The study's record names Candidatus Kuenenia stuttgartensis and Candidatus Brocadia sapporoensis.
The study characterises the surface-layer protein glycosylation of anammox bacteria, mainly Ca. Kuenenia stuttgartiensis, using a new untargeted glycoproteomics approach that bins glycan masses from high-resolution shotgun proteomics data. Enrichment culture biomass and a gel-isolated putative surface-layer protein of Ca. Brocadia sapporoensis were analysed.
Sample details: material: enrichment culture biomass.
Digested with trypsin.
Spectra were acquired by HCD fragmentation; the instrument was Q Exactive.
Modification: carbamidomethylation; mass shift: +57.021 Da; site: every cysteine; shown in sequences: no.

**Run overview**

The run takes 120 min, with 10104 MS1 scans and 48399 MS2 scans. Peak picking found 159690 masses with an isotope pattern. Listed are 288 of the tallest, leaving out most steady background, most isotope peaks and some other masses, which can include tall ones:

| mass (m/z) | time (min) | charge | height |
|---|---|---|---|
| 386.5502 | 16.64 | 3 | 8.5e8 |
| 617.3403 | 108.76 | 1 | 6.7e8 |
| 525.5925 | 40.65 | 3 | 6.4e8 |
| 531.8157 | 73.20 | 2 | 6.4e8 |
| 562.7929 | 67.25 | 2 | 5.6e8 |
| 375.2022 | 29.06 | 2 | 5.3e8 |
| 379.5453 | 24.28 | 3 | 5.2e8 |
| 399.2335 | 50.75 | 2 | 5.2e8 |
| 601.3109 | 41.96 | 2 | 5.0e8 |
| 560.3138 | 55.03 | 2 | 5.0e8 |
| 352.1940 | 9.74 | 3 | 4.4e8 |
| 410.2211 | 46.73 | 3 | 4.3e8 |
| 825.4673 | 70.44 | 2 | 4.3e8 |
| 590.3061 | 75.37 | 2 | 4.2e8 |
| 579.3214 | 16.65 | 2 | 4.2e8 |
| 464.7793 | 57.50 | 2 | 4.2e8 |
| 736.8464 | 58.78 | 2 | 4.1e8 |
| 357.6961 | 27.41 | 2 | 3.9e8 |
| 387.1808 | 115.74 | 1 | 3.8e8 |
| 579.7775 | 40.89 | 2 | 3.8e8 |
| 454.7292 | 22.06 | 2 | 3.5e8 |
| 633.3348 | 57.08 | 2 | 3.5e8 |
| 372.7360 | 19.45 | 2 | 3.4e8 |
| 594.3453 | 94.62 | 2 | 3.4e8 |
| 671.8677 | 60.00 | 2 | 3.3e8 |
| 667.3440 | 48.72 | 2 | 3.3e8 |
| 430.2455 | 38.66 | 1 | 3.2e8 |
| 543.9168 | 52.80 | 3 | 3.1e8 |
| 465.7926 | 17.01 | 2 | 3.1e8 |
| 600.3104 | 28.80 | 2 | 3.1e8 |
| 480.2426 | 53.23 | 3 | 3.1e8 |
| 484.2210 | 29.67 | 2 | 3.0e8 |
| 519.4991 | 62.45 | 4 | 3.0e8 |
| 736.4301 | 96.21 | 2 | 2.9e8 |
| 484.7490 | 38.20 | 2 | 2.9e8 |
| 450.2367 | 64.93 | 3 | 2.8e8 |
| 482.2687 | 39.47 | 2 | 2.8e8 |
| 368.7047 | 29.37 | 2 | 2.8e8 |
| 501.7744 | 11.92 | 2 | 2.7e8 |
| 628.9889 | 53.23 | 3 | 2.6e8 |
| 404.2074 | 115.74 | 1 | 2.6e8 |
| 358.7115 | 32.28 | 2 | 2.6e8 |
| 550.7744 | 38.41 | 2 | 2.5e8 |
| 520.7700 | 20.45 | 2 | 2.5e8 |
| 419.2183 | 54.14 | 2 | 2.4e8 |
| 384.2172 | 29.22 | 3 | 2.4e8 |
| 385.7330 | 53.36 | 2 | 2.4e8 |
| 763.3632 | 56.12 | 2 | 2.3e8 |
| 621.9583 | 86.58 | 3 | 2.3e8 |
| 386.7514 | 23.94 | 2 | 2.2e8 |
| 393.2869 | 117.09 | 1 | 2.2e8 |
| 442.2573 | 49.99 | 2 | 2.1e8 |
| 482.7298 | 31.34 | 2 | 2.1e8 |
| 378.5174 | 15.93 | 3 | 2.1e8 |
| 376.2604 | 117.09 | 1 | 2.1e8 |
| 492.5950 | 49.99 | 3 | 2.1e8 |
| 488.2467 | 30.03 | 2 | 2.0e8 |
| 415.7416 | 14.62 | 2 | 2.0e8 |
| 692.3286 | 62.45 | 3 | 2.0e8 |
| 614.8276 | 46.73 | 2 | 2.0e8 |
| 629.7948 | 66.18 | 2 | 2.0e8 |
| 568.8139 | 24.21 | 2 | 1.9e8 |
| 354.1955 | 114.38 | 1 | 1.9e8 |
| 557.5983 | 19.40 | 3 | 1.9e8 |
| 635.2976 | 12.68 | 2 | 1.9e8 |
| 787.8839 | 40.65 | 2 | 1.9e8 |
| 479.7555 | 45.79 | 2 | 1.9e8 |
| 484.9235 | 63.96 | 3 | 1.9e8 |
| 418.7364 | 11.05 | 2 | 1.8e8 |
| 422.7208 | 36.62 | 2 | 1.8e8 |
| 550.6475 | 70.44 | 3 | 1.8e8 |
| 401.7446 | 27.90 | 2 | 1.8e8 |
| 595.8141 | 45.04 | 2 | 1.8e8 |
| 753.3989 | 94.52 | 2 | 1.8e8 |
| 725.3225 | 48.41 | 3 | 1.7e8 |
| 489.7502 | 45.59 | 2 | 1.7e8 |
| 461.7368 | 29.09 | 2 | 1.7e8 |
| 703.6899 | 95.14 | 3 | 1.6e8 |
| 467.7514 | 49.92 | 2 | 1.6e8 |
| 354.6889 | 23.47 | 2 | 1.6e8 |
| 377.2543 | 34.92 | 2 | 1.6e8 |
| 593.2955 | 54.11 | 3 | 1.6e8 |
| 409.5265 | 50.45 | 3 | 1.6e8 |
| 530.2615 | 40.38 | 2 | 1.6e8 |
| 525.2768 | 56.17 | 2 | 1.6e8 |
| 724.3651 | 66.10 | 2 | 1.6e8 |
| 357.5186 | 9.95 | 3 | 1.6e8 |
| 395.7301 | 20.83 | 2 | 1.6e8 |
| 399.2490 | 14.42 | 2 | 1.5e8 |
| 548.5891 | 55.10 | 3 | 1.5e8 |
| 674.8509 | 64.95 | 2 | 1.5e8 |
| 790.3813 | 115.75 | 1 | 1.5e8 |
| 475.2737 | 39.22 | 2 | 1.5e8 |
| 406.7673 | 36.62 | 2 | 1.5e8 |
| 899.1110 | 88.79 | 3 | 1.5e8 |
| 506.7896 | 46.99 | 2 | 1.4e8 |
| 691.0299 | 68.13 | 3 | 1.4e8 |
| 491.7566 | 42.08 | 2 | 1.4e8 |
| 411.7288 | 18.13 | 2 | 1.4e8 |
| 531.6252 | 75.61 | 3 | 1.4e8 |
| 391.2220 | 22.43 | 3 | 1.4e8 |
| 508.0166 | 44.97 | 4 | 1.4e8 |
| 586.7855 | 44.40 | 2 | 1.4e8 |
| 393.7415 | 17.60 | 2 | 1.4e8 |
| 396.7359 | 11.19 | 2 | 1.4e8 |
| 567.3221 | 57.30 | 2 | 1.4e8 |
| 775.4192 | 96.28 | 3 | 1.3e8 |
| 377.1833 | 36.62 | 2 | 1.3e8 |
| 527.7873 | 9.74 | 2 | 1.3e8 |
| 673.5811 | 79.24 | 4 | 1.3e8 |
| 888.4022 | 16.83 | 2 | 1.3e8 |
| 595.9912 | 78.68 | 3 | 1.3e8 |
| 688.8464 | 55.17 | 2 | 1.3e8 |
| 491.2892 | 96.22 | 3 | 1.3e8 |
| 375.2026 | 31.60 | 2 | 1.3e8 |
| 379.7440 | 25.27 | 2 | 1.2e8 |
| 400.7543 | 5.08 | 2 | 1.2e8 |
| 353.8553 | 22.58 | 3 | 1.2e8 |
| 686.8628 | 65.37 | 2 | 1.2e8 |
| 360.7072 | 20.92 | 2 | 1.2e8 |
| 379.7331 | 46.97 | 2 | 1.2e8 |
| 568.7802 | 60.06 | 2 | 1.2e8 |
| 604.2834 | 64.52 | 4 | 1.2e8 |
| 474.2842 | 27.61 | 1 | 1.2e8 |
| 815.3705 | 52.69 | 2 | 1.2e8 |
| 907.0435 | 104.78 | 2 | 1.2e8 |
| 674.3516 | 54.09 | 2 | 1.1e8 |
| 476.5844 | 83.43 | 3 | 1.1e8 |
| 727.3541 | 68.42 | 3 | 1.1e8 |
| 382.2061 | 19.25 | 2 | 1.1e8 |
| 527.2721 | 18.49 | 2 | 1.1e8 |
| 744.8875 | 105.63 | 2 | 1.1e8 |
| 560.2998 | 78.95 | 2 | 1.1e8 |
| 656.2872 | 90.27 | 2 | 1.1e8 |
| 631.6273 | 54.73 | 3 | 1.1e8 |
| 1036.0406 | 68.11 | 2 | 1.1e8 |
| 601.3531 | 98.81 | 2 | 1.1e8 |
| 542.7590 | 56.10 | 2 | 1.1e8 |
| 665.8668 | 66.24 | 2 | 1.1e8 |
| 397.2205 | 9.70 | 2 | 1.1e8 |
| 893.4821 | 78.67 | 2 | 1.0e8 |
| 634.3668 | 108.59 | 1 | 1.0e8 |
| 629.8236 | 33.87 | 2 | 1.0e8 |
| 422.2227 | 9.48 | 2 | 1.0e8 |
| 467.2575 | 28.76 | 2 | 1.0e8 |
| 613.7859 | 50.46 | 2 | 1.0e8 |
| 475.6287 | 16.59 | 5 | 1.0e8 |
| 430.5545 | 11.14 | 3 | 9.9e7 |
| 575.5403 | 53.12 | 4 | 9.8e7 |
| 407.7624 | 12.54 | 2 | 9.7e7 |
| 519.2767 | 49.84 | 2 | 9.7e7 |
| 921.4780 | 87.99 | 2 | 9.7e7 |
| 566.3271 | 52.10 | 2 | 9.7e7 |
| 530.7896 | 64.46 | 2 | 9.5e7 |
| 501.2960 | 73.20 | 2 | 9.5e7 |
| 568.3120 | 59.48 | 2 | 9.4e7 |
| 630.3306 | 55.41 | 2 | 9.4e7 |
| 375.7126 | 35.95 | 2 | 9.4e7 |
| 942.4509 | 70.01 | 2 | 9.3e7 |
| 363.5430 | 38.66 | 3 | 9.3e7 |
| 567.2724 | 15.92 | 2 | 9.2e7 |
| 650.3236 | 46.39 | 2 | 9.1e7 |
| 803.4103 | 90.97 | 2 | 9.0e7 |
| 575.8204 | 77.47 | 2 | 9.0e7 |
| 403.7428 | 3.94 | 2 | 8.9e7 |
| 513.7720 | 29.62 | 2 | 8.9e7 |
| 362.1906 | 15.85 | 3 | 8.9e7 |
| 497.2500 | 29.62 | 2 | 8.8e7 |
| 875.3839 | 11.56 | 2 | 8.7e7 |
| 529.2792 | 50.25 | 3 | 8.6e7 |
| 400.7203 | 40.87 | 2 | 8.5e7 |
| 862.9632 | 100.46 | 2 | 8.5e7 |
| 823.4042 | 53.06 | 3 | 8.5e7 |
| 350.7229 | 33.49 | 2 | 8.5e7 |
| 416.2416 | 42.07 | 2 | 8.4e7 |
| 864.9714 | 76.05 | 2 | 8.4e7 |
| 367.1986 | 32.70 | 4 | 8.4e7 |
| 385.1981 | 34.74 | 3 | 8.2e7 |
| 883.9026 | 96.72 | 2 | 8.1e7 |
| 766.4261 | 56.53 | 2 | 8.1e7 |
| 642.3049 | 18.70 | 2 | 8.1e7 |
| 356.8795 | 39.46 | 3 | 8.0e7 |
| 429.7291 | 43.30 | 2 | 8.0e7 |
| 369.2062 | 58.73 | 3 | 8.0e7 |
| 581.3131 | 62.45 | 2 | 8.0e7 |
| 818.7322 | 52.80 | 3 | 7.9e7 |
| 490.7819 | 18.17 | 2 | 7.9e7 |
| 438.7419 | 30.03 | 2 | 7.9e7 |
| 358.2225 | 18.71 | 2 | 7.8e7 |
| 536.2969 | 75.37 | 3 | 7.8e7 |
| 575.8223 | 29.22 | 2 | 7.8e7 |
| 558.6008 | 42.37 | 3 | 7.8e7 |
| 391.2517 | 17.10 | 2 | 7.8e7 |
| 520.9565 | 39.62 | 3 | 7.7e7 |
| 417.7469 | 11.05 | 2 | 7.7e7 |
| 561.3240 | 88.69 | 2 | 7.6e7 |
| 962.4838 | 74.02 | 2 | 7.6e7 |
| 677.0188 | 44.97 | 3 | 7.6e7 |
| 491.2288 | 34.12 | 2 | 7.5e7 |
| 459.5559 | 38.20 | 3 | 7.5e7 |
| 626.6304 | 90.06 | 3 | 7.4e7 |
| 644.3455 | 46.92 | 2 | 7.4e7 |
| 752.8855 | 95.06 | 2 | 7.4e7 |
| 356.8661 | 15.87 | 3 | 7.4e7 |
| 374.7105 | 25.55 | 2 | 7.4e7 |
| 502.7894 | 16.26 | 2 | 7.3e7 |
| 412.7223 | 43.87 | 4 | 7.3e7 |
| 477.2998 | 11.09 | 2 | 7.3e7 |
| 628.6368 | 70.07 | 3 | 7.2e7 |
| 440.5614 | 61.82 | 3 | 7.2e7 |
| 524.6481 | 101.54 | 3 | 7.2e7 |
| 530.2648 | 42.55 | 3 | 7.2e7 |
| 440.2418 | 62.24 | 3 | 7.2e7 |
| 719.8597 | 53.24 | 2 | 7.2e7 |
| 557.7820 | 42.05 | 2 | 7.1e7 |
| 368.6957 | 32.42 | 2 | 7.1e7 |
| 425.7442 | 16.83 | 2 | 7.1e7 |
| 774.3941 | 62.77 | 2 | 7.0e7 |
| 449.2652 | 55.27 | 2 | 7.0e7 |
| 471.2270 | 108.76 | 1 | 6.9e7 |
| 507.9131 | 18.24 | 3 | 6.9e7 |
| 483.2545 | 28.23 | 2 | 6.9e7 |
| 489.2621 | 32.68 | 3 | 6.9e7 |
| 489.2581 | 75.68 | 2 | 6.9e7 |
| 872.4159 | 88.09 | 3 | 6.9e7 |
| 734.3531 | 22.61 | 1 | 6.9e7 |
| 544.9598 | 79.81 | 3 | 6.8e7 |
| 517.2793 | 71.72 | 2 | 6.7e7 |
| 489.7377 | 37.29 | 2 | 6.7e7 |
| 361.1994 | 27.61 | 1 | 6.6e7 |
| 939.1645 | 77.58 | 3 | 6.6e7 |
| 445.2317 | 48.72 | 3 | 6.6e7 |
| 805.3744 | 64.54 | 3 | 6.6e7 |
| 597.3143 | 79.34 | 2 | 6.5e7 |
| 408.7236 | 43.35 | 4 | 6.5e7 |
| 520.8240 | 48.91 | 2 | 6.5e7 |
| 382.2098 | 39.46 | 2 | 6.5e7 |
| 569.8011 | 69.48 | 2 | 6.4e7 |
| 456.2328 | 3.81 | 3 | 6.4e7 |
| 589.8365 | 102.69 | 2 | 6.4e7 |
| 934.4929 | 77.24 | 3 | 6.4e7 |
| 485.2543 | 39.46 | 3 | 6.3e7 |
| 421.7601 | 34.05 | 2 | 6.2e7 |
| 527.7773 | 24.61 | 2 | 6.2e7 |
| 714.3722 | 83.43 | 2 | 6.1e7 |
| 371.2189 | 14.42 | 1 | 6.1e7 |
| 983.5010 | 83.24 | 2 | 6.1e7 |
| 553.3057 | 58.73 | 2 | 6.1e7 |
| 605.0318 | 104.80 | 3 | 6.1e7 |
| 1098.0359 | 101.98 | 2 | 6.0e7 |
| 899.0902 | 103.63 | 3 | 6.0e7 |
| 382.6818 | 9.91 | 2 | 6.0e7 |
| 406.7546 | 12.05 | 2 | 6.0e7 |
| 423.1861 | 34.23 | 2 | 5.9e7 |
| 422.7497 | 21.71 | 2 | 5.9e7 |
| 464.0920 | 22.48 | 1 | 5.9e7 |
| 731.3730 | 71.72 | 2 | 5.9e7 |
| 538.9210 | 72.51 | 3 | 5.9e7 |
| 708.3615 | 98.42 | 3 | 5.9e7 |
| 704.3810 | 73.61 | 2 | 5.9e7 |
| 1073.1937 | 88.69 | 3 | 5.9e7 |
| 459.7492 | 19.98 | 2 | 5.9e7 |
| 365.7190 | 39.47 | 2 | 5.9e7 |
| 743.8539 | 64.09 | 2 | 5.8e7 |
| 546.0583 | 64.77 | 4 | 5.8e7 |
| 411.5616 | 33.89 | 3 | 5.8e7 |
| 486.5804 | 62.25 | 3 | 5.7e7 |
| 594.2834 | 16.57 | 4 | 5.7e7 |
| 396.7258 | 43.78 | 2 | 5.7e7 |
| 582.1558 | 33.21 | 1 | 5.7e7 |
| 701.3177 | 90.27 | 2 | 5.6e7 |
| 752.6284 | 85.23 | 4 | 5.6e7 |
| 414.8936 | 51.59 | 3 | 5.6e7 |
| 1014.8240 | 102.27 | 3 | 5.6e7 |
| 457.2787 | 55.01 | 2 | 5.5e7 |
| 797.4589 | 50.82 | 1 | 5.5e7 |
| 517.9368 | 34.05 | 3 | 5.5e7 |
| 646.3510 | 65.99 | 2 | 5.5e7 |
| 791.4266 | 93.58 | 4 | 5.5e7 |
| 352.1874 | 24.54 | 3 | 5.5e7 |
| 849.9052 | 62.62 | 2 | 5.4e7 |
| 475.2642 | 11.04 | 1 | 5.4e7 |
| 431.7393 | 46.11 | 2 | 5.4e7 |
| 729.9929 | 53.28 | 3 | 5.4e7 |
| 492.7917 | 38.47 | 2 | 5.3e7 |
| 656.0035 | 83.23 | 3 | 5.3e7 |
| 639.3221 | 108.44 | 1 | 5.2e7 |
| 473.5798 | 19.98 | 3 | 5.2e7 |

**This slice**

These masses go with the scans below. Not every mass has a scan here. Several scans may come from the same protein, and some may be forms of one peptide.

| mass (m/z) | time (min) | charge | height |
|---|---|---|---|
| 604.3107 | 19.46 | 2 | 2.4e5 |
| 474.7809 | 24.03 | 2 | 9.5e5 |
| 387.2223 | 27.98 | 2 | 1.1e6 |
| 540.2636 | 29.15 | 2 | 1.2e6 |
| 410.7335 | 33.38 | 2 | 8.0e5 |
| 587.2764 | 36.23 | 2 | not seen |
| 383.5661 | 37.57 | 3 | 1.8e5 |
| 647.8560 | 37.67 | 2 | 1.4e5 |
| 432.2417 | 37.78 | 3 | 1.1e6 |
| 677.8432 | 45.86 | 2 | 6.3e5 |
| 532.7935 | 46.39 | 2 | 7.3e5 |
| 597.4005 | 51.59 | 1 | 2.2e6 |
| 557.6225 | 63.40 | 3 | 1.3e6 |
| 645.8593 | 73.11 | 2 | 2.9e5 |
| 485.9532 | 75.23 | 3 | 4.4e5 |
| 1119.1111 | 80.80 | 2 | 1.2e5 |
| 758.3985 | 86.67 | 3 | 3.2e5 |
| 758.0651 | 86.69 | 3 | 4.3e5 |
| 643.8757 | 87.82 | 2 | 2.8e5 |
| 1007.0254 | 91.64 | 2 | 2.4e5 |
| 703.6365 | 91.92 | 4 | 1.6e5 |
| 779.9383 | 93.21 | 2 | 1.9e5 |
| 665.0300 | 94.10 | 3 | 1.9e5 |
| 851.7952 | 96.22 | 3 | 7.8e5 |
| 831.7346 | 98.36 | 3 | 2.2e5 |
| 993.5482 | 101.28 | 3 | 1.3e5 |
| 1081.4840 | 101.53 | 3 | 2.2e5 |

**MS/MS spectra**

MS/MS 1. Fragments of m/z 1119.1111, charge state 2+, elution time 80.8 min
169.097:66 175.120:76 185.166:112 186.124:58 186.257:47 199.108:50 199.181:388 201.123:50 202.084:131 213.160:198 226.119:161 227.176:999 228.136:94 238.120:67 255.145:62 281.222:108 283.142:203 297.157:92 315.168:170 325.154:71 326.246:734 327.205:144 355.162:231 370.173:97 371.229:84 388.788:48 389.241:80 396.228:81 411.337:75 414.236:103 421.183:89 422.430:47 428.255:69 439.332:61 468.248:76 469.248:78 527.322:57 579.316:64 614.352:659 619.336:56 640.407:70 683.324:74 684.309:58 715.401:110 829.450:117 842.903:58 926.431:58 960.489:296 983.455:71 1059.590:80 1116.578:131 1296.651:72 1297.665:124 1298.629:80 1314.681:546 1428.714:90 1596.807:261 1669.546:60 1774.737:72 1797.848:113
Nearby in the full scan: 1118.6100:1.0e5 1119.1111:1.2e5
What it could be:
1. IIVINSPANPTGVMNTPQELK with an M+1 precursor (confident, 99%)
Assigned peaks:
- 389.24: y3
- 614.35: y5
- 715.40: y6
- 829.45: y7
- 960.49: y8
- 1116.58: y10
- 1314.68: y12
- 1428.71: y13
- 1596.81: y15
- 227.18: b2
- 326.25: b3
- 439.33: b4
- 640.41: b6
- 371.23: y3-H2O
- 1296.65: y12-H2O
- 1297.67: y12-NH3
- 199.18: a2
- 411.34: a4
- 169.10: internal PA
- 185.17: internal IV-CO
- 199.11: internal PT
- 202.08: internal NS
- 213.16: internal IV
- 226.12: internal PQ
- 228.14: internal IN
- 283.14: internal PAN
- 297.16: internal INS-H2O
- 315.17: internal INS
- 327.21: internal VIN
- 355.16: internal PQE
- 370.17: internal NSPA
- 414.24: internal VINS
- 468.25: internal PQEL

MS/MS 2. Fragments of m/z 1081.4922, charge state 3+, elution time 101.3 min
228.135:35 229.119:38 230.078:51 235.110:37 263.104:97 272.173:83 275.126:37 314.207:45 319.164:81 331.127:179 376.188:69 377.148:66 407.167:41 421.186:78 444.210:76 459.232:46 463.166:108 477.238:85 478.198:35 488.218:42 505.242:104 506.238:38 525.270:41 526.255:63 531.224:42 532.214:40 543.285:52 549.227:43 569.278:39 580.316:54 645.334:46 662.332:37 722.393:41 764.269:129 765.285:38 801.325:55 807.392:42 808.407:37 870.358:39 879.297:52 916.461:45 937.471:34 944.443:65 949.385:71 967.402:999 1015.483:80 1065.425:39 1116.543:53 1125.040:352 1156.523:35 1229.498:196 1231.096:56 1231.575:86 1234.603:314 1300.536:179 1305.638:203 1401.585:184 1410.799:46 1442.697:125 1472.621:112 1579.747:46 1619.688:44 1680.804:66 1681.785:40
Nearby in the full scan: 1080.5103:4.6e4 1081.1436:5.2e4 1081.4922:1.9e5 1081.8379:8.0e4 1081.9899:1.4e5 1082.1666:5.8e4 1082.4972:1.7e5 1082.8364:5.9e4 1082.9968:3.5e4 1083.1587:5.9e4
What it could be: unassigned

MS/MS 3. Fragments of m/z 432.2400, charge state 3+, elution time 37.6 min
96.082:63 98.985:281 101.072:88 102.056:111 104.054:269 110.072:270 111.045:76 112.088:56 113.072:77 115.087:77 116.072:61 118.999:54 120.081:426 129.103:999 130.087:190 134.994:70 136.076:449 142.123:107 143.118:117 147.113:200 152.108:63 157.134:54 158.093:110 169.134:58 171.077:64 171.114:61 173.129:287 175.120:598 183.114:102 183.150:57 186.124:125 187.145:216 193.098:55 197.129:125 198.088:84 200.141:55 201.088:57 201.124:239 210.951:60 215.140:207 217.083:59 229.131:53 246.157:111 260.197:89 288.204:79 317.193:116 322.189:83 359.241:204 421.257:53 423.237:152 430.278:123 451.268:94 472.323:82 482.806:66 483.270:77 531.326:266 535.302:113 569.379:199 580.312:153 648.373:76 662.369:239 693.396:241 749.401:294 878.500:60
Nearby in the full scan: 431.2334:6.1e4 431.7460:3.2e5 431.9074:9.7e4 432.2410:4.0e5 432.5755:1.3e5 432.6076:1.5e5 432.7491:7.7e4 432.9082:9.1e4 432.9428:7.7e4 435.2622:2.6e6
What it could be:
1. LTDSGKIEYLR (confident, 99%)
Assigned peaks:
- 175.12: y1
- 288.20: y2
- 451.27: y3
- 580.31: y4
- 693.40: y5
- 215.14: b2
- 158.09: y1-NH3
- 197.13: b2-H2O
- 187.15: a2
- 102.06: immonium E
- 112.09: immonium R-NH3
- 136.08: immonium Y

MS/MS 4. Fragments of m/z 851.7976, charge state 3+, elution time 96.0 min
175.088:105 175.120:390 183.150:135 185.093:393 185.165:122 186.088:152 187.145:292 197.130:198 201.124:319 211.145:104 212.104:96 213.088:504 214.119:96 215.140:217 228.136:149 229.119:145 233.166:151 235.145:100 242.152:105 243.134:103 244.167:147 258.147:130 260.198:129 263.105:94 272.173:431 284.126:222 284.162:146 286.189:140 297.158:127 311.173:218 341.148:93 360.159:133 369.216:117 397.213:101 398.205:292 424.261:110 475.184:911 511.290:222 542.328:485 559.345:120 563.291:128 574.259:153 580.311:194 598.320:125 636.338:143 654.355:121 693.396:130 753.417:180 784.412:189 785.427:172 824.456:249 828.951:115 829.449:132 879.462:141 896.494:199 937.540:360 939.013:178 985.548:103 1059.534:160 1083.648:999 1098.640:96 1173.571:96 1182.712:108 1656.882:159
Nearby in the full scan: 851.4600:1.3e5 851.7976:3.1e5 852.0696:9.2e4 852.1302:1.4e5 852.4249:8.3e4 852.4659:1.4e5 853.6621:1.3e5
What it could be:
1. SPVNLSIGQPDFDVPGEIKEVAIK with an M+1 precursor (fairly confident, 90%)
Assigned peaks:
- 260.20: y2
- 559.35: y5
- 1083.65: y10
- 542.33: y10++
- 1182.71: y11
- 1656.88: y15
- 828.95: y15++
- 185.09: b2
- 284.16: b3
- 398.21: b4
- 511.29: b5
- 598.32: b6
- 896.49: b9
- 580.31: b6-H2O
- 693.40: b7-H2O
- 879.46: b9-NH3
- 258.15: internal SIG
- 284.13: internal PGE
- 311.17: internal PVN
- 341.15: internal QPD
- 360.16: internal PDF
- 397.21: internal PGEI
- 424.26: internal PVNL
- 475.18: internal PDFD
- 829.45: y15++ M+1

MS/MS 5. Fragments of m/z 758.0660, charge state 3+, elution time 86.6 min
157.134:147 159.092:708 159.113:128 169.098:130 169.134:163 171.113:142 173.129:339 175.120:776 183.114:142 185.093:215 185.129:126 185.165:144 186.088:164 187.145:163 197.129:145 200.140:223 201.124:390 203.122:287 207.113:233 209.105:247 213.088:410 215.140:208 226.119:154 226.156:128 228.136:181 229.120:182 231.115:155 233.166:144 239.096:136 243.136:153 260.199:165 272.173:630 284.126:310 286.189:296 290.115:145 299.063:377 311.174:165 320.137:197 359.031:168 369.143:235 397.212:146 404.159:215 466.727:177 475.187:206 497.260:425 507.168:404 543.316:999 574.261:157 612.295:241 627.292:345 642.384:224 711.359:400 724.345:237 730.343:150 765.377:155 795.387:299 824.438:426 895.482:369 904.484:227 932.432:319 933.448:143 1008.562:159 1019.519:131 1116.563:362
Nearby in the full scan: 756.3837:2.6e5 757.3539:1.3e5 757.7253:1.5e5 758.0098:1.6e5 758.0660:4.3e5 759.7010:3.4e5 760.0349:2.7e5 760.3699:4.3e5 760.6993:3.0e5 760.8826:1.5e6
What it could be:
1. MKSPVNLSIGQPDFDVPGEIK with an M+1 precursor (fairly confident, 85%)
2. anything else (doubtful, 15%)
Assigned peaks:
- 260.20: y2
- 543.32: y5
- 642.38: y6
- 904.48: y8
- 1019.52: y9
- 1116.56: y10

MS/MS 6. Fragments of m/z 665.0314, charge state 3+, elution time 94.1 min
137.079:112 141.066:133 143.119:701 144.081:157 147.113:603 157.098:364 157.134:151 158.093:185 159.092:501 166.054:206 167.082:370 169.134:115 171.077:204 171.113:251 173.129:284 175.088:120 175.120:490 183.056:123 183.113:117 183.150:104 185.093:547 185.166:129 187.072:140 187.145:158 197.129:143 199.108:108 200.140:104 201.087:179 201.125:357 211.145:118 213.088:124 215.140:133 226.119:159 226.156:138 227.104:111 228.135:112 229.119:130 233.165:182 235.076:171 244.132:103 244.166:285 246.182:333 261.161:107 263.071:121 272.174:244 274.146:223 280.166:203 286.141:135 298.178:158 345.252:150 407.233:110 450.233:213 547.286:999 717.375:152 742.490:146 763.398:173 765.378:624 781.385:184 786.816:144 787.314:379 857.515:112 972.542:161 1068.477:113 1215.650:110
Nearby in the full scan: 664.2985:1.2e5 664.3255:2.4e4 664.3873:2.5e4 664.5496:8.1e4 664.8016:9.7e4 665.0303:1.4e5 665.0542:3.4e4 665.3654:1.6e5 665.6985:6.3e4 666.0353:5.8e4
What it could be:
1. GLPSIFYDKDDGLNLVVK (confident, 99%)
Assigned peaks:
- 147.11: y1
- 246.18: y2
- 345.25: y3
- 173.13: y3++
- 742.49: y7
- 857.52: y8
- 972.54: y9
- 763.40: y13++
- 171.11: b2
- 143.12: a2
- 280.17: internal LPS-H2O
- 286.14: internal DGL
- 298.18: internal LPS

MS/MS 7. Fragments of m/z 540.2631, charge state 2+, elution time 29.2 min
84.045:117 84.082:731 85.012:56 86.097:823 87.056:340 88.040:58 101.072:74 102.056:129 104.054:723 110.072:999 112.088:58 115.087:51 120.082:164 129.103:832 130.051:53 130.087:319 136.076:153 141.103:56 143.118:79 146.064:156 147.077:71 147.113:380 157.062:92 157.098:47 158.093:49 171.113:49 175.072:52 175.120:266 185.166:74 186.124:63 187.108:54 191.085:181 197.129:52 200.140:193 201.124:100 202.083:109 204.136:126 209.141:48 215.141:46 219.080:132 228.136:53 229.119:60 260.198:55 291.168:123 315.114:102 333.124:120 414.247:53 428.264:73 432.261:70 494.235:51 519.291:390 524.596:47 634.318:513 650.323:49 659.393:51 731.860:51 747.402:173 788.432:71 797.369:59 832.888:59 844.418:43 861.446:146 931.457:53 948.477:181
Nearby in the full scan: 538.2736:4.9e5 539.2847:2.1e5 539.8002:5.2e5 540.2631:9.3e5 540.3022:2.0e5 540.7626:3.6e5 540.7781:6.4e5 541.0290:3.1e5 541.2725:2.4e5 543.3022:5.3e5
What it could be:
1. MSNIDSSGIR (confident, 99%)
Assigned peaks:
- 175.12: y1
- 432.26: y4
- 519.29: y5
- 634.32: y6
- 747.40: y7
- 861.45: y8
- 948.48: y9
- 219.08: b2
- 333.12: b3
- 158.09: y1-NH3
- 414.25: y4-H2O
- 844.42: y8-NH3
- 931.46: y9-NH3
- 315.11: b3-H2O
- 191.09: a2
- 86.10: immonium L/I
- 87.06: immonium N
- 88.04: immonium D
- 104.05: immonium M
- 112.09: immonium R-NH3

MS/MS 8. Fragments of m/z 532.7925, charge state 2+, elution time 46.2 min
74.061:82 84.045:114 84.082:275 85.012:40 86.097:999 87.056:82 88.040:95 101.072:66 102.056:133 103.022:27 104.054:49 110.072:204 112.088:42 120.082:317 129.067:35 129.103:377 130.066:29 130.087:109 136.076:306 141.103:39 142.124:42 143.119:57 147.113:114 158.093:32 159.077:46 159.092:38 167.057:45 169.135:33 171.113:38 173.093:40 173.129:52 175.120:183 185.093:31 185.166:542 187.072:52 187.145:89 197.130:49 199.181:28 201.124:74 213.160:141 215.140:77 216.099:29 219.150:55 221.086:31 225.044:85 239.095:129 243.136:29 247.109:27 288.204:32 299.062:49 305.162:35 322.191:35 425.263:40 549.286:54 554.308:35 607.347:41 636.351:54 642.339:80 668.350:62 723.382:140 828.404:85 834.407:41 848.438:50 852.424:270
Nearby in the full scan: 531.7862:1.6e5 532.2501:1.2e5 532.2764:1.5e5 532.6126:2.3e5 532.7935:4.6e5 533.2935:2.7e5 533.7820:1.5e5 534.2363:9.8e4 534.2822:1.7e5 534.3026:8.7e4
What it could be:
1. VIESGSGLFR (confident, 99%)
Assigned peaks:
- 175.12: y1
- 322.19: y2
- 636.35: y6
- 723.38: y7
- 852.42: y8
- 213.16: b2
- 158.09: y1-NH3
- 305.16: y2-NH3
- 834.41: y8-H2O
- 185.17: a2
- 143.12: internal GL-CO
- 171.11: internal GL
- 215.14: internal IE-CO
- 243.14: internal IE
- 84.05: immonium E-H2O
- 86.10: immonium L/I
- 102.06: immonium E
- 112.09: immonium R-NH3
- 120.08: immonium F

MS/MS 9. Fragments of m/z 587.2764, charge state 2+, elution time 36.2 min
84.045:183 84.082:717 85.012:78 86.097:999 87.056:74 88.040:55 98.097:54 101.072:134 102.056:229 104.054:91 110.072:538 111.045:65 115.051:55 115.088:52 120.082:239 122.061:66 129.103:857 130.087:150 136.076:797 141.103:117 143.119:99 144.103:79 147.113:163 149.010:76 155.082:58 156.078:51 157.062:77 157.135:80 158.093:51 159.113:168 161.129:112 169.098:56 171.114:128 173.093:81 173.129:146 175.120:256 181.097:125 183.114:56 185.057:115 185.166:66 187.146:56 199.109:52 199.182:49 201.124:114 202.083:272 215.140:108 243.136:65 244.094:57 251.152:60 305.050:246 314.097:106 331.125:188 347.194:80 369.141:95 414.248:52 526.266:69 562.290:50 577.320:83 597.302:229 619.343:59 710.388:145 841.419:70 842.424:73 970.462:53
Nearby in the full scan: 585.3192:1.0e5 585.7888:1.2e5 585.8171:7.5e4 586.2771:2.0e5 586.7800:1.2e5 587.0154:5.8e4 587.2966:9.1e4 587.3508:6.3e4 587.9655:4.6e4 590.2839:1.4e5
What it could be:
1. SNEMIATYSR with an M+2 precursor (fairly confident, 90%)
Assigned peaks:
- 175.12: y1
- 526.27: y4
- 597.30: y5
- 710.39: y6
- 841.42: y7
- 970.46: y8
- 202.08: b2
- 331.13: b3
- 158.09: y1-NH3
- 185.06: b2-NH3
- 314.10: b3-NH3
- 84.05: immonium E-H2O
- 86.10: immonium L/I
- 87.06: immonium N
- 102.06: immonium E
- 104.05: immonium M
- 136.08: immonium Y
- 842.42: y7 M+1

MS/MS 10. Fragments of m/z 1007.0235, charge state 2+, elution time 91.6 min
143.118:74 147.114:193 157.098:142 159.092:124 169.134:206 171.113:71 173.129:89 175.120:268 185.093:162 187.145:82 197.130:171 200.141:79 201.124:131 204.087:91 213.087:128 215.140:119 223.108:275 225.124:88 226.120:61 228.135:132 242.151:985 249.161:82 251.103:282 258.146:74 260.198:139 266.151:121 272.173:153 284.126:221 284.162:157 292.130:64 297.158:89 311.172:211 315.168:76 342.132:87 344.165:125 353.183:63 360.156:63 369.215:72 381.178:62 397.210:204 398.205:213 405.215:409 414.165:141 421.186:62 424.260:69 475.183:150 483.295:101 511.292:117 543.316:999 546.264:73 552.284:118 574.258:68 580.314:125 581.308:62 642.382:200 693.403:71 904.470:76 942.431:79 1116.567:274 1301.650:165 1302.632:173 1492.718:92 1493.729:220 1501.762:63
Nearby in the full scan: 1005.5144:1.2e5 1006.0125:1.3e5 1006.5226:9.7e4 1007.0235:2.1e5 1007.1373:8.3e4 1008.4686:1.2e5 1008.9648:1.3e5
What it could be:
1. SPVNLSIGQPDFDVPGEIK with an M+1 precursor (confident, 99%)
Assigned peaks:
- 147.11: y1
- 260.20: y2
- 543.32: y5
- 642.38: y6
- 1116.57: y10
- 1301.65: y12
- 1501.76: y14
- 185.09: b2
- 284.16: b3
- 398.21: b4
- 511.29: b5
- 266.15: b3-H2O
- 381.18: b4-NH3
- 580.31: b6-H2O
- 693.40: b7-H2O
- 157.10: a2
- 483.30: a5
- 258.15: internal SIG
- 284.13: internal PGE
- 297.16: internal NLS-H2O
- 311.17: internal PVN
- 315.17: internal NLS
- 360.16: internal PDF
- 397.21: internal PGEI
- 424.26: internal PVNL
- 475.18: internal PDFD

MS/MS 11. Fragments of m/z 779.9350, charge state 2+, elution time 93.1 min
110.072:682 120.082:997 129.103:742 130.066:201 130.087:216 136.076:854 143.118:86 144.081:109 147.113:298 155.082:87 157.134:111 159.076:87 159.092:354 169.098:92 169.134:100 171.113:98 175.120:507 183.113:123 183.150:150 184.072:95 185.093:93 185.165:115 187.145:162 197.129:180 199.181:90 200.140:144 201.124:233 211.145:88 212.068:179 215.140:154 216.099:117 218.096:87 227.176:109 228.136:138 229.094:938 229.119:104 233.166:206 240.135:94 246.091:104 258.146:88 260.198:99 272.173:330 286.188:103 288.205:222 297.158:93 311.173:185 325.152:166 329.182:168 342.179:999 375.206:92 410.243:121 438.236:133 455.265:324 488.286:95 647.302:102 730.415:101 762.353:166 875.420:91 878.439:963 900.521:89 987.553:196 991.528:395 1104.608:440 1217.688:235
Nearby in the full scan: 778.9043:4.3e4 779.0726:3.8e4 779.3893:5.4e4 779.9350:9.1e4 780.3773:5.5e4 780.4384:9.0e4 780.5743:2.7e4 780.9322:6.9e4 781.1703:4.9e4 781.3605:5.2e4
What it could be:
1. NNLLIIPGSVFSER (fairly confident, 90%)
Assigned peaks:
- 175.12: y1
- 878.44: y8
- 991.53: y9
- 1104.61: y10
- 1217.69: y11
- 229.09: b2
- 342.18: b3
- 455.27: b4
- 212.07: b2-NH3
- 325.15: b3-NH3
- 438.24: b4-NH3
- 155.08: internal PG
- 183.15: internal IP-CO
- 199.18: internal LL-CO
- 200.14: internal NL-CO
- 211.15: internal IP
- 227.18: internal LL
- 228.14: internal NL
- 120.08: immonium F
Apparently also in the isolation window: LTNMLSGILENNLK (2+), giving y1 147.11, b2 215.14, y2 260.20, b3 329.18, y4 488.29, y6 730.42, y8 900.52, y9 987.55

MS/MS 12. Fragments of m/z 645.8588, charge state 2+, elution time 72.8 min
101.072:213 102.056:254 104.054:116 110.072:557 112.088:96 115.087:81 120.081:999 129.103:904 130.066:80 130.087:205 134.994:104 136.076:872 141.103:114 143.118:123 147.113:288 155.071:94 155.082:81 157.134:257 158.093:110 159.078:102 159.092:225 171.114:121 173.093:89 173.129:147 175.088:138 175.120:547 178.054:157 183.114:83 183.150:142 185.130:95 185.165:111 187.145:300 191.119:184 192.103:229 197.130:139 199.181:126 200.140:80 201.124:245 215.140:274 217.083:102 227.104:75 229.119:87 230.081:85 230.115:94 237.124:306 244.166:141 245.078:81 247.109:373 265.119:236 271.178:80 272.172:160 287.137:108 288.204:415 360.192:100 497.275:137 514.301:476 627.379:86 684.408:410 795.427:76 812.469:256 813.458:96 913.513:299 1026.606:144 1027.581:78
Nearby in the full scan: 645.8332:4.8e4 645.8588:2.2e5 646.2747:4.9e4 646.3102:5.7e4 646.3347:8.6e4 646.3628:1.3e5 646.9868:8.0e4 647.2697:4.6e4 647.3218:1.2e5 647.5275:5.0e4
What it could be:
1. YTLTQGIPELR (confident, 99%)
Assigned peaks:
- 175.12: y1
- 288.20: y2
- 514.30: y4
- 684.41: y6
- 812.47: y7
- 913.51: y8
- 1026.61: y9
- 265.12: b2
- 158.09: y1-NH3
- 271.18: y2-NH3
- 497.28: y4-NH3
- 247.11: b2-H2O
- 360.19: b3-H2O
- 237.12: a2
- 287.14: internal TQG
- 101.07: immonium Q
- 102.06: immonium E
- 112.09: immonium R-NH3
- 136.08: immonium Y

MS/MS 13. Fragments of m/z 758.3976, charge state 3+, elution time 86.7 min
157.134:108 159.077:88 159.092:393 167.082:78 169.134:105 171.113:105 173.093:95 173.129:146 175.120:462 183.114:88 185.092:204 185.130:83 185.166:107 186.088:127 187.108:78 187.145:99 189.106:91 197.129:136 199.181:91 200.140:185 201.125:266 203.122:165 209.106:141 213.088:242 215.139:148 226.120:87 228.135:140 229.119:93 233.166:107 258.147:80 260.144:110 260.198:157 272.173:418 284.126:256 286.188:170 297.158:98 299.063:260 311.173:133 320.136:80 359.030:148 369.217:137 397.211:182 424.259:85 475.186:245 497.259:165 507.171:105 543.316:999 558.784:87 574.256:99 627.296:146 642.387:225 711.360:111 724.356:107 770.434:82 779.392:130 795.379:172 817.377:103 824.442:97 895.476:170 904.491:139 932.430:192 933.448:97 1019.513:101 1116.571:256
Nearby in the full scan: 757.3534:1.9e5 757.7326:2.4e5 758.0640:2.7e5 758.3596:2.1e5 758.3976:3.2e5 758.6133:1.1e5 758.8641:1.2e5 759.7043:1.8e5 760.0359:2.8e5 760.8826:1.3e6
What it could be:
1. MKSPVNLSIGQPDFDVPGEIK with an M+2 precursor (leaning, 80%)
2. MKSPVNLSIGQ[Deamidated]PDFDVPGEIK with an M+1 precursor (doubtful, 5%)
Assigned peaks (first sequence):
- 260.20: y2
- 543.32: y5
- 642.39: y6
- 904.49: y8
- 1019.51: y9
- 1116.57: y10
- 558.78: y10++
- 260.14: b2
- 770.43: b7
- 933.45: b18-NH3++
- 258.15: internal SIG
- 284.13: internal PGE
- 311.17: internal PVN
- 397.21: internal PGEI
- 424.26: internal PVNL
- 475.19: internal PDFD
- 574.26: internal PDFDV

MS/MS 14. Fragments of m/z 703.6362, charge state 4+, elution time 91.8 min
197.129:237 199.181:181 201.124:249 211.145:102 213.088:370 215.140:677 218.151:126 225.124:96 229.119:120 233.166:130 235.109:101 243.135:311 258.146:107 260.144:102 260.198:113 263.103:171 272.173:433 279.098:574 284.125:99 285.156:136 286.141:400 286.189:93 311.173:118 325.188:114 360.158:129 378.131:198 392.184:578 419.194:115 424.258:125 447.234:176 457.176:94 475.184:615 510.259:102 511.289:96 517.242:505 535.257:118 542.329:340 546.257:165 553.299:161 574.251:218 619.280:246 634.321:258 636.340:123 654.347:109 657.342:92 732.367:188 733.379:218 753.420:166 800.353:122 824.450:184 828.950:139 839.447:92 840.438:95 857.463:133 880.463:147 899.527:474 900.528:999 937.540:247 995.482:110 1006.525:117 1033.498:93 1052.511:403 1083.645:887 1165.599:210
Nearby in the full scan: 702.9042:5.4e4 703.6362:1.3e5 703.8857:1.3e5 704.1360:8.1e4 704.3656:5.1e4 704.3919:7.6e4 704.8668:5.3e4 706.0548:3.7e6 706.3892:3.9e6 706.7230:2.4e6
What it could be:
1. MKSPVNLSIGQPDFDVPGEIKEVAIK (tentative, 60%)
2. anything else (tentative, 40%)
Assigned peaks:
- 260.20: y2
- 1083.65: y10
- 542.33: y10++
- 828.95: y15++
- 260.14: b2
- 657.34: b6
- 857.46: b8
- 839.45: b8-H2O
- 840.44: b8-NH3

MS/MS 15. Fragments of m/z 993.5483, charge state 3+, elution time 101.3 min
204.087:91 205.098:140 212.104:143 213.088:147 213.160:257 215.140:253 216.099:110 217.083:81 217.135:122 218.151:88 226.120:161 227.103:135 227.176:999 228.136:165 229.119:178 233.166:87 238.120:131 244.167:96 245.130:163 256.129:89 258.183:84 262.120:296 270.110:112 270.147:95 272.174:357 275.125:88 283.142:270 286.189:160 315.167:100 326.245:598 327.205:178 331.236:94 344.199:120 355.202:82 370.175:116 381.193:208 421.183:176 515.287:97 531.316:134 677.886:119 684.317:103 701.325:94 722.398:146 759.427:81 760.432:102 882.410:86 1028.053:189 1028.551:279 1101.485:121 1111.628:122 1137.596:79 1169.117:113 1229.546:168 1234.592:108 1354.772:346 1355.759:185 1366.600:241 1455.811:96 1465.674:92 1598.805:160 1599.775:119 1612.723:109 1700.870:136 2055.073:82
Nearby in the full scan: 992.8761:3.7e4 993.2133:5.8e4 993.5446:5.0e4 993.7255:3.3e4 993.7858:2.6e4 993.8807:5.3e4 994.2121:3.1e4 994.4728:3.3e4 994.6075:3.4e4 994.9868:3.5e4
What it could be:
1. IIVINSPANPTGVMNTPQELKDIAELAK with an M+2 precursor (fairly confident, 85%)
2. anything else (doubtful, 15%)
Assigned peaks:
- 218.15: y2
- 331.24: y3
- 531.32: y5
- 759.43: y7
- 1354.77: y12
- 677.89: y12++
- 1455.81: y13
- 2055.07: y19
- 1028.05: y19++
- 1169.12: y22++
- 227.18: b2
- 326.25: b3
- 238.12: internal SPA-H2O
- 256.13: internal SPA
- 283.14: internal PAN
- 315.17: internal INS
- 327.21: internal VIN
- 355.20: internal PTGV
- 370.18: internal NSPA
- 760.43: y7 M+1
- 1028.55: y19++ M+1

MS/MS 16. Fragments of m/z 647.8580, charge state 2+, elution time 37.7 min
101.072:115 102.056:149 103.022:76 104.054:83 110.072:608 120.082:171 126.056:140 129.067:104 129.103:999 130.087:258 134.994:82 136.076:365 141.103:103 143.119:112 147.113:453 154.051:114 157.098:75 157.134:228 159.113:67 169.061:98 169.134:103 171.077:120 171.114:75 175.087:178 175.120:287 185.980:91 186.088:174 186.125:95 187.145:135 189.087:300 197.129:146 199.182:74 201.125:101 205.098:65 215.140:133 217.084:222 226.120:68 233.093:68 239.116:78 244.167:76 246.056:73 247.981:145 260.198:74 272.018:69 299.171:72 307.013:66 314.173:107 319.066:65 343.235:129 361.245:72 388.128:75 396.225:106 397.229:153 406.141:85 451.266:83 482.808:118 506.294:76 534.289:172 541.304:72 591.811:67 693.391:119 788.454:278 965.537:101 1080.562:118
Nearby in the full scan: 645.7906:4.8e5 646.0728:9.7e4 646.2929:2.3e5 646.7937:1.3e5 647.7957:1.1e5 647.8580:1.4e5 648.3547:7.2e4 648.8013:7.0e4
The same neutral mass as scan 3, at another charge and at about the same time. Shared peaks include that scan's b2, y1, y3 and y5.
What it could be:
1. LTDSGKIEYLR (confident, 99%)
Assigned peaks:
- 175.12: y1
- 451.27: y3
- 693.39: y5
- 965.54: y8
- 1080.56: y9
- 215.14: b2
- 197.13: b2-H2O
- 187.15: a2
- 102.06: immonium E
- 136.08: immonium Y

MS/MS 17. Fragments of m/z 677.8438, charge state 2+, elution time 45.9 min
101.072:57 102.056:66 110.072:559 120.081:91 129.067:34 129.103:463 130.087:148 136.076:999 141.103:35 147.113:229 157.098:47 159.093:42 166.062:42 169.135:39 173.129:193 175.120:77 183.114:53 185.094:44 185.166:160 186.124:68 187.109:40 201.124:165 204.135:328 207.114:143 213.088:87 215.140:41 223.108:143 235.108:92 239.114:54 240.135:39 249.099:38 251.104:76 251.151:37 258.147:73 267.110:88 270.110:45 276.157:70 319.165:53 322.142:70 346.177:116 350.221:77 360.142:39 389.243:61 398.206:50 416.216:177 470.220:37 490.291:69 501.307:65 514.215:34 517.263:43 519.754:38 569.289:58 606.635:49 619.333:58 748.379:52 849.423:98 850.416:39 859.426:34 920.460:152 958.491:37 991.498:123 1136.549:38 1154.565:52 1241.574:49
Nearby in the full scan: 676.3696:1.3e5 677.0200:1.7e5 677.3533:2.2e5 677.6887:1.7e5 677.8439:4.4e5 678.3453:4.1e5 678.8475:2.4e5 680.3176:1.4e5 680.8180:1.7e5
What it could be:
1. ISYAATEETIEK (confident, 99%)
Assigned peaks:
- 147.11: y1
- 276.16: y2
- 389.24: y3
- 490.29: y4
- 619.33: y5
- 748.38: y6
- 849.42: y7
- 920.46: y8
- 991.50: y9
- 1154.57: y10
- 201.12: b2
- 129.10: y1-H2O
- 130.09: y1-NH3
- 258.15: y2-H2O
- 1136.55: y10-H2O
- 183.11: b2-H2O
- 346.18: b3-H2O
- 173.13: a2
- 207.11: internal YA-CO
- 215.14: internal TI
- 223.11: internal SY-CO
- 235.11: internal YA
- 251.10: internal SY
- 322.14: internal SYA
- 360.14: internal TEE
- 102.06: immonium E
- 136.08: immonium Y
Apparently also in the isolation window: VIHESSNLRDVVYTPDGK (3+), giving y2 204.14, y3 319.17, b3 350.22, y4 416.22, y5 517.26

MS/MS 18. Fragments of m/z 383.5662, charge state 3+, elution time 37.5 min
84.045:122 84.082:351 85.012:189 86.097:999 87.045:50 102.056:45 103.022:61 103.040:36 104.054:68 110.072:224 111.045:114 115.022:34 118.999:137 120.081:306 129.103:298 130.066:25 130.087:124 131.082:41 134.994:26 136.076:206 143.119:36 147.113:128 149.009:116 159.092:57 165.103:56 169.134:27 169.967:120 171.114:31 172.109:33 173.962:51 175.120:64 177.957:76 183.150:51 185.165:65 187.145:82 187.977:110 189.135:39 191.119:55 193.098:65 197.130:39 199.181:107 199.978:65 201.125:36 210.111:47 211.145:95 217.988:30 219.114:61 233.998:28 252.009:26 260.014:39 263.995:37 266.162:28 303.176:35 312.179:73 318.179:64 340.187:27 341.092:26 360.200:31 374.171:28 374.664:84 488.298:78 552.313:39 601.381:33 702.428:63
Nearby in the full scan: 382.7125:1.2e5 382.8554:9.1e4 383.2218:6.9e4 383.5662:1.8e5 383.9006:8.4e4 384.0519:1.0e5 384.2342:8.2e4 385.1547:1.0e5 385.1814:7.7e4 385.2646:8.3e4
What it could be:
1. ILGYTLANRK (tentative, 60%)
2. anything else (tentative, 40%)
Assigned peaks:
- 147.11: y1
- 488.30: y4
- 601.38: y5
- 702.43: y6
- 129.10: y1-H2O
- 130.09: y1-NH3
- 199.18: a2
- 84.08: immonium K-NH3
- 86.10: immonium L/I
- 136.08: immonium Y

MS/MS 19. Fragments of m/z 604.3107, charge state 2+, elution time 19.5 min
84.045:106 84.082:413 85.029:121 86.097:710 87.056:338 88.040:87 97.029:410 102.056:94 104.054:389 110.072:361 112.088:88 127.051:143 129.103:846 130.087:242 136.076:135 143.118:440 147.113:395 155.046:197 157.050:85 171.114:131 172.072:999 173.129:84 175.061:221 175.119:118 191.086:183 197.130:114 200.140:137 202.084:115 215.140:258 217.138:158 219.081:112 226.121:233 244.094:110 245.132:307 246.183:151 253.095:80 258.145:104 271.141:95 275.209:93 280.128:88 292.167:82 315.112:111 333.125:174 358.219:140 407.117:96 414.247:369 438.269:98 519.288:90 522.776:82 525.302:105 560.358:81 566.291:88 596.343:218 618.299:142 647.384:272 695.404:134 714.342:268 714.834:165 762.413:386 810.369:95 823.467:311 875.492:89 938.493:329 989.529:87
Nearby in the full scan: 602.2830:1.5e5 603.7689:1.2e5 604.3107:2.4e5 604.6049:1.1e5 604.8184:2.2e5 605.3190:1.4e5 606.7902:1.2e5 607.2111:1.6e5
Relative to scan 7, the neutral mass is about 128.10 Da heavier. Shared peaks include scan 7's b2 and b3. Shifted by that mass: scan 7's y4 to 560.36 (y5 here), y5 to 647.38 (y6 here), y6 to 762.41 (y7 here), y7 to 875.49 (y8 here), y8 to 989.53 (y9 here).
What it could be:
1. MSNIDSSGIRK (confident, 99%)
Assigned peaks:
- 147.11: y1
- 560.36: y5
- 647.38: y6
- 762.41: y7
- 875.49: y8
- 989.53: y9
- 219.08: b2
- 333.13: b3
- 129.10: y1-H2O
- 130.09: y1-NH3
- 315.11: b3-H2O
- 191.09: a2
- 258.15: internal SGI
- 414.25: internal SGIR
- 84.08: immonium K-NH3
- 86.10: immonium L/I
- 87.06: immonium N
- 88.04: immonium D
- 104.05: immonium M
- 112.09: immonium R-NH3

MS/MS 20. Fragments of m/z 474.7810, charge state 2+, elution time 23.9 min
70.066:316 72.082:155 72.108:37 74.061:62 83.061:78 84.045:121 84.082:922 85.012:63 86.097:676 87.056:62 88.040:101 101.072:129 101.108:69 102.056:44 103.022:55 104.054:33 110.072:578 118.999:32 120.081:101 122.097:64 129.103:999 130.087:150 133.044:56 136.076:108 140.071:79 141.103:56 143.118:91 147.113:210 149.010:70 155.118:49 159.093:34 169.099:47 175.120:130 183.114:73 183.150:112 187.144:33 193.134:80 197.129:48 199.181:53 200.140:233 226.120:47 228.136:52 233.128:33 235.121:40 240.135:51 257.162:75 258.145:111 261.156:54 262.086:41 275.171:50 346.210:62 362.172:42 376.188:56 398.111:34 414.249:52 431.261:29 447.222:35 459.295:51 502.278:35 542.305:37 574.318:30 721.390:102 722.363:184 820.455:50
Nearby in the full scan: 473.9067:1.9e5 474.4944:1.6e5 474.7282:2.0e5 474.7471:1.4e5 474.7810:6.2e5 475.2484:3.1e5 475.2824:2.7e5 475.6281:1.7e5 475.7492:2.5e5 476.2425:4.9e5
What it could be:
1. KVFDLAQK (confident, 99%)
Assigned peaks:
- 147.11: y1
- 275.17: y2
- 346.21: y3
- 459.30: y4
- 574.32: y5
- 721.39: y6
- 820.46: y7
- 129.10: y1-H2O
- 130.09: y1-NH3
- 257.16: y2-H2O
- 258.15: y2-NH3
- 101.11: a1
- 362.17: internal VFD
- 376.19: internal FDL
- 447.22: internal FDLA
- 72.08: immonium V
- 84.05: immonium Q-NH3
- 84.08: immonium K-NH3
- 86.10: immonium L/I
- 88.04: immonium D
- 101.07: immonium Q
- 120.08: immonium F

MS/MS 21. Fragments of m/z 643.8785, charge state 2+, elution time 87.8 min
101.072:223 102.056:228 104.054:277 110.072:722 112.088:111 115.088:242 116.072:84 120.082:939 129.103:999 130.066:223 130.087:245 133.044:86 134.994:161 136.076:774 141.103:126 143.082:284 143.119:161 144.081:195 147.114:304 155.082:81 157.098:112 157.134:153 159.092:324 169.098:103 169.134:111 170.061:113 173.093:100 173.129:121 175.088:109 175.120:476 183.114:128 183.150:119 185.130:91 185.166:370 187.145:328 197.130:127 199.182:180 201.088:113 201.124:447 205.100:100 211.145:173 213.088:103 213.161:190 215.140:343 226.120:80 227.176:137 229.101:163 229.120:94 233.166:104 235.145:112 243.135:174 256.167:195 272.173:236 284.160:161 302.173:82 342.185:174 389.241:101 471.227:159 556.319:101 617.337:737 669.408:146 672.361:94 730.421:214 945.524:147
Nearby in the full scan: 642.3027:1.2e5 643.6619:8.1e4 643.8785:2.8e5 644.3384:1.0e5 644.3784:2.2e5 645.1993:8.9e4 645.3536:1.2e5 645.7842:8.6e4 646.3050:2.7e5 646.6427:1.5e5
What it could be:
1. AALSTIIPMLEK (confident, 99%)
Assigned peaks:
- 147.11: y1
- 389.24: y3
- 617.34: y5
- 730.42: y6
- 143.08: b2
- 256.17: b3
- 129.10: y1-H2O
- 130.09: y1-NH3
- 115.09: a2
- 102.06: immonium E
- 104.05: immonium M

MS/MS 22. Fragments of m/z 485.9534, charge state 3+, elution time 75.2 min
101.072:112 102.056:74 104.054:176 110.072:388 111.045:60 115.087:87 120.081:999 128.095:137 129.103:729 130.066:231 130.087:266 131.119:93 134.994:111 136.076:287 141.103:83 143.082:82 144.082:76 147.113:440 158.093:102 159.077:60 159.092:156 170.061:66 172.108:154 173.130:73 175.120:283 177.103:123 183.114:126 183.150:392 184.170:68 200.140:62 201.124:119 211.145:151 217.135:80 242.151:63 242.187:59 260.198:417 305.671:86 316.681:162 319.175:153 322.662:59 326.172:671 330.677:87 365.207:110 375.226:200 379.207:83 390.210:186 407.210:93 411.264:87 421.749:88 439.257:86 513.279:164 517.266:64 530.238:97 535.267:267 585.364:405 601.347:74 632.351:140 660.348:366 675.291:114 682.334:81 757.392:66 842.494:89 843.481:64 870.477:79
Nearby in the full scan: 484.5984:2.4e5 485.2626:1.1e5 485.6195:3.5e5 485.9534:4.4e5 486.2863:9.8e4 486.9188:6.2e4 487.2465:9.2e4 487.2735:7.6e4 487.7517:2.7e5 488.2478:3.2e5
What it could be:
1. LQDRFPIPIDLK with an M+1 precursor (confident, 99%)
Assigned peaks:
- 147.11: y1
- 260.20: y2
- 375.23: y3
- 585.36: y5
- 242.15: b2
- 513.28: b4
- 660.35: b5
- 330.68: b5++
- 757.39: b6
- 379.21: b6++
- 870.48: b7
- 129.10: y1-H2O
- 130.09: y1-NH3
- 242.19: y2-H2O
- 632.35: a5
- 842.49: a7
- 326.17: internal PID
- 439.26: internal IPID
- 101.07: immonium Q
- 120.08: immonium F

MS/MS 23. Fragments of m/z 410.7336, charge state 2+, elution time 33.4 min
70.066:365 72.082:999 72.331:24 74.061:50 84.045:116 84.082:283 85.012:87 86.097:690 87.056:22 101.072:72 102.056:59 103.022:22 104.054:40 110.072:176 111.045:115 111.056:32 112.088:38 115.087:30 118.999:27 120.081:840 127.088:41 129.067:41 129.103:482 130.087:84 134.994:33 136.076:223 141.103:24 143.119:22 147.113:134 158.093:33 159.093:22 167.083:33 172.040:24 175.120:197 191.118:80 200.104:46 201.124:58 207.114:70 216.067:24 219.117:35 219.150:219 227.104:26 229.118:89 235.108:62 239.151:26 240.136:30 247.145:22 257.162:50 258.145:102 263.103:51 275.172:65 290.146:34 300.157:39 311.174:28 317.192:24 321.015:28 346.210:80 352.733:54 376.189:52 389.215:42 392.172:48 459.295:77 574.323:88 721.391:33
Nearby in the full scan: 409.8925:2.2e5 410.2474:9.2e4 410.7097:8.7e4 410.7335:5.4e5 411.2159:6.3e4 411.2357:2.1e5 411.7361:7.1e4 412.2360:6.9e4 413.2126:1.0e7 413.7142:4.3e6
Compared with scan 20, the neutral mass is about 128.09 Da lighter. Shared peaks include that scan's y1, y2, y3, y4, y5 and y6.
What it could be:
1. VFDLAQK (confident, 99%)
Assigned peaks:
- 147.11: y1
- 275.17: y2
- 346.21: y3
- 459.30: y4
- 574.32: y5
- 721.39: y6
- 247.15: b2
- 129.10: y1-H2O
- 130.09: y1-NH3
- 257.16: y2-H2O
- 258.15: y2-NH3
- 219.15: a2
- 200.10: internal AQ
- 201.12: internal DL-CO
- 229.12: internal DL
- 235.11: internal FD-CO
- 263.10: internal FD
- 300.16: internal DLA
- 376.19: internal FDL
- 72.08: immonium V
- 84.05: immonium Q-NH3
- 84.08: immonium K-NH3
- 86.10: immonium L/I
- 101.07: immonium Q
- 120.08: immonium F

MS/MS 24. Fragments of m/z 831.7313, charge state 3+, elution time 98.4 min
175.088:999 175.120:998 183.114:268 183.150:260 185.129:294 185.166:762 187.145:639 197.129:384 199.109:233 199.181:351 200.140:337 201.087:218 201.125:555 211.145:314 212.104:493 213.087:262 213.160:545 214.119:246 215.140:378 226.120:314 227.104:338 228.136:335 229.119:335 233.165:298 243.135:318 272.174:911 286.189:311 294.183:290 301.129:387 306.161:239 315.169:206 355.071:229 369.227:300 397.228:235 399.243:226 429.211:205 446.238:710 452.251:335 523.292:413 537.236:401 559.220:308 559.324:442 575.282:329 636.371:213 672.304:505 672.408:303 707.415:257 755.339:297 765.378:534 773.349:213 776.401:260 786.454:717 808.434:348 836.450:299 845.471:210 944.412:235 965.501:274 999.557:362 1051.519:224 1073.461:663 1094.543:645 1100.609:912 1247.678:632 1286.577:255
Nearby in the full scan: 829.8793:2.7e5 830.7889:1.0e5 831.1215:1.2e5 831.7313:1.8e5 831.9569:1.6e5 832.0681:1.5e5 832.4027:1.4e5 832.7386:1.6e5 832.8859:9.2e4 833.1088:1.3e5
What it could be:
1. HYEEITGNEVNIEEEAIASAFK (confident, 99%)
Assigned peaks:
- 294.18: y2
- 183.11: y3++
- 452.25: y4
- 523.29: y5
- 636.37: y6
- 707.42: y7
- 836.45: y8
- 965.50: y9
- 1094.54: y10
- 301.13: b2
- 559.22: b4
- 672.30: b5
- 773.35: b6
- 944.41: b8
- 1073.46: b9
- 537.24: b9++
- 1286.58: b11
- 755.34: b6-H2O

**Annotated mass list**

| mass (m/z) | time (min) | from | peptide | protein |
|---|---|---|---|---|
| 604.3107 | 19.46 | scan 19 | MSNIDSSGIRK | aspC |
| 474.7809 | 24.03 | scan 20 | KVFDLAQK | aspC |
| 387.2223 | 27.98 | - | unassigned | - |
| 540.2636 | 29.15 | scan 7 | MSNIDSSGIR | aspC |
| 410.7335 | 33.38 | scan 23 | VFDLAQK | aspC |
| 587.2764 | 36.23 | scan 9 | SNEMIATYSR with an M+2 precursor | BREX system P-loop protein BrxC (Q1PXE0) |
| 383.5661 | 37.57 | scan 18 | ILGYTLANRK (uncertain) | BREX system P-loop protein BrxC (Q1PXE0), if the peptide is right |
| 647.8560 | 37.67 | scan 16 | LTDSGKIEYLR | BREX system P-loop protein BrxC (Q1PXE0) |
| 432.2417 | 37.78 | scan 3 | LTDSGKIEYLR | BREX system P-loop protein BrxC (Q1PXE0) |
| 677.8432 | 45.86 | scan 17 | ISYAATEETIEK | aspC |
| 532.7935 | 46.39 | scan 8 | VIESGSGLFR | BREX system P-loop protein BrxC (Q1PXE0) |
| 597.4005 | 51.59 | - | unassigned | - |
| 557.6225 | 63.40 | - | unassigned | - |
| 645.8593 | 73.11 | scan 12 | YTLTQGIPELR | aspC |
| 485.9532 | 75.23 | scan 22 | LQDRFPIPIDLK with an M+1 precursor | BREX system P-loop protein BrxC (Q1PXE0) |
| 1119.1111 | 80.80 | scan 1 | IIVINSPANPTGVMNTPQELK with an M+1 precursor | aspC |
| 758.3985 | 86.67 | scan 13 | MKSPVNLSIGQPDFDVPGEIK with an M+2 precursor (uncertain) | aspC |
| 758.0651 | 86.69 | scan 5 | MKSPVNLSIGQPDFDVPGEIK with an M+1 precursor | aspC |
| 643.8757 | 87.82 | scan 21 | AALSTIIPMLEK | BREX system P-loop protein BrxC (Q1PXE0) |
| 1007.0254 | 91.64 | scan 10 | SPVNLSIGQPDFDVPGEIK with an M+1 precursor | aspC |
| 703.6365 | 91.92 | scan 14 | MKSPVNLSIGQPDFDVPGEIKEVAIK (uncertain) | aspC, if the peptide is right |
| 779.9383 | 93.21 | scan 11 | NNLLIIPGSVFSER | aspC |
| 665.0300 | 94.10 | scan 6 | GLPSIFYDKDDGLNLVVK | BREX system P-loop protein BrxC (Q1PXE0) |
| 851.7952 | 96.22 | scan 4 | SPVNLSIGQPDFDVPGEIKEVAIK with an M+1 precursor | aspC |
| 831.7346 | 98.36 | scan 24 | HYEEITGNEVNIEEEAIASAFK | BREX system P-loop protein BrxC (Q1PXE0) |
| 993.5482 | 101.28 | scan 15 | IIVINSPANPTGVMNTPQELKDIAELAK with an M+2 precursor | aspC |
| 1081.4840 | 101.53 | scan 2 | unassigned | - |

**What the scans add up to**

- Scans 1, 4, 5, 7, 10, 11, 12, 13, 15, 17, 19, 20 and 23: 12 peptides of Aminotransferase (aspC, Q1PX69, Kuenenia stuttgartiensis). These scans cover residues 6-49, 58-68, 157-184, 324-337 and 343-354 of its 363 residues. Scan 14 may belong here too.
- Scans 3, 6, 8, 9, 16, 21, 22 and 24: 7 peptides of BREX system P-loop protein BrxC (kustc1158, Q1PXE0, Kuenenia stuttgartiensis). These scans cover residues 340-351, 684-693, 729-738, 793-810, 924-945, 1029-1040 and 1171-1181 of its 1220 residues. Scan 18 may belong here too.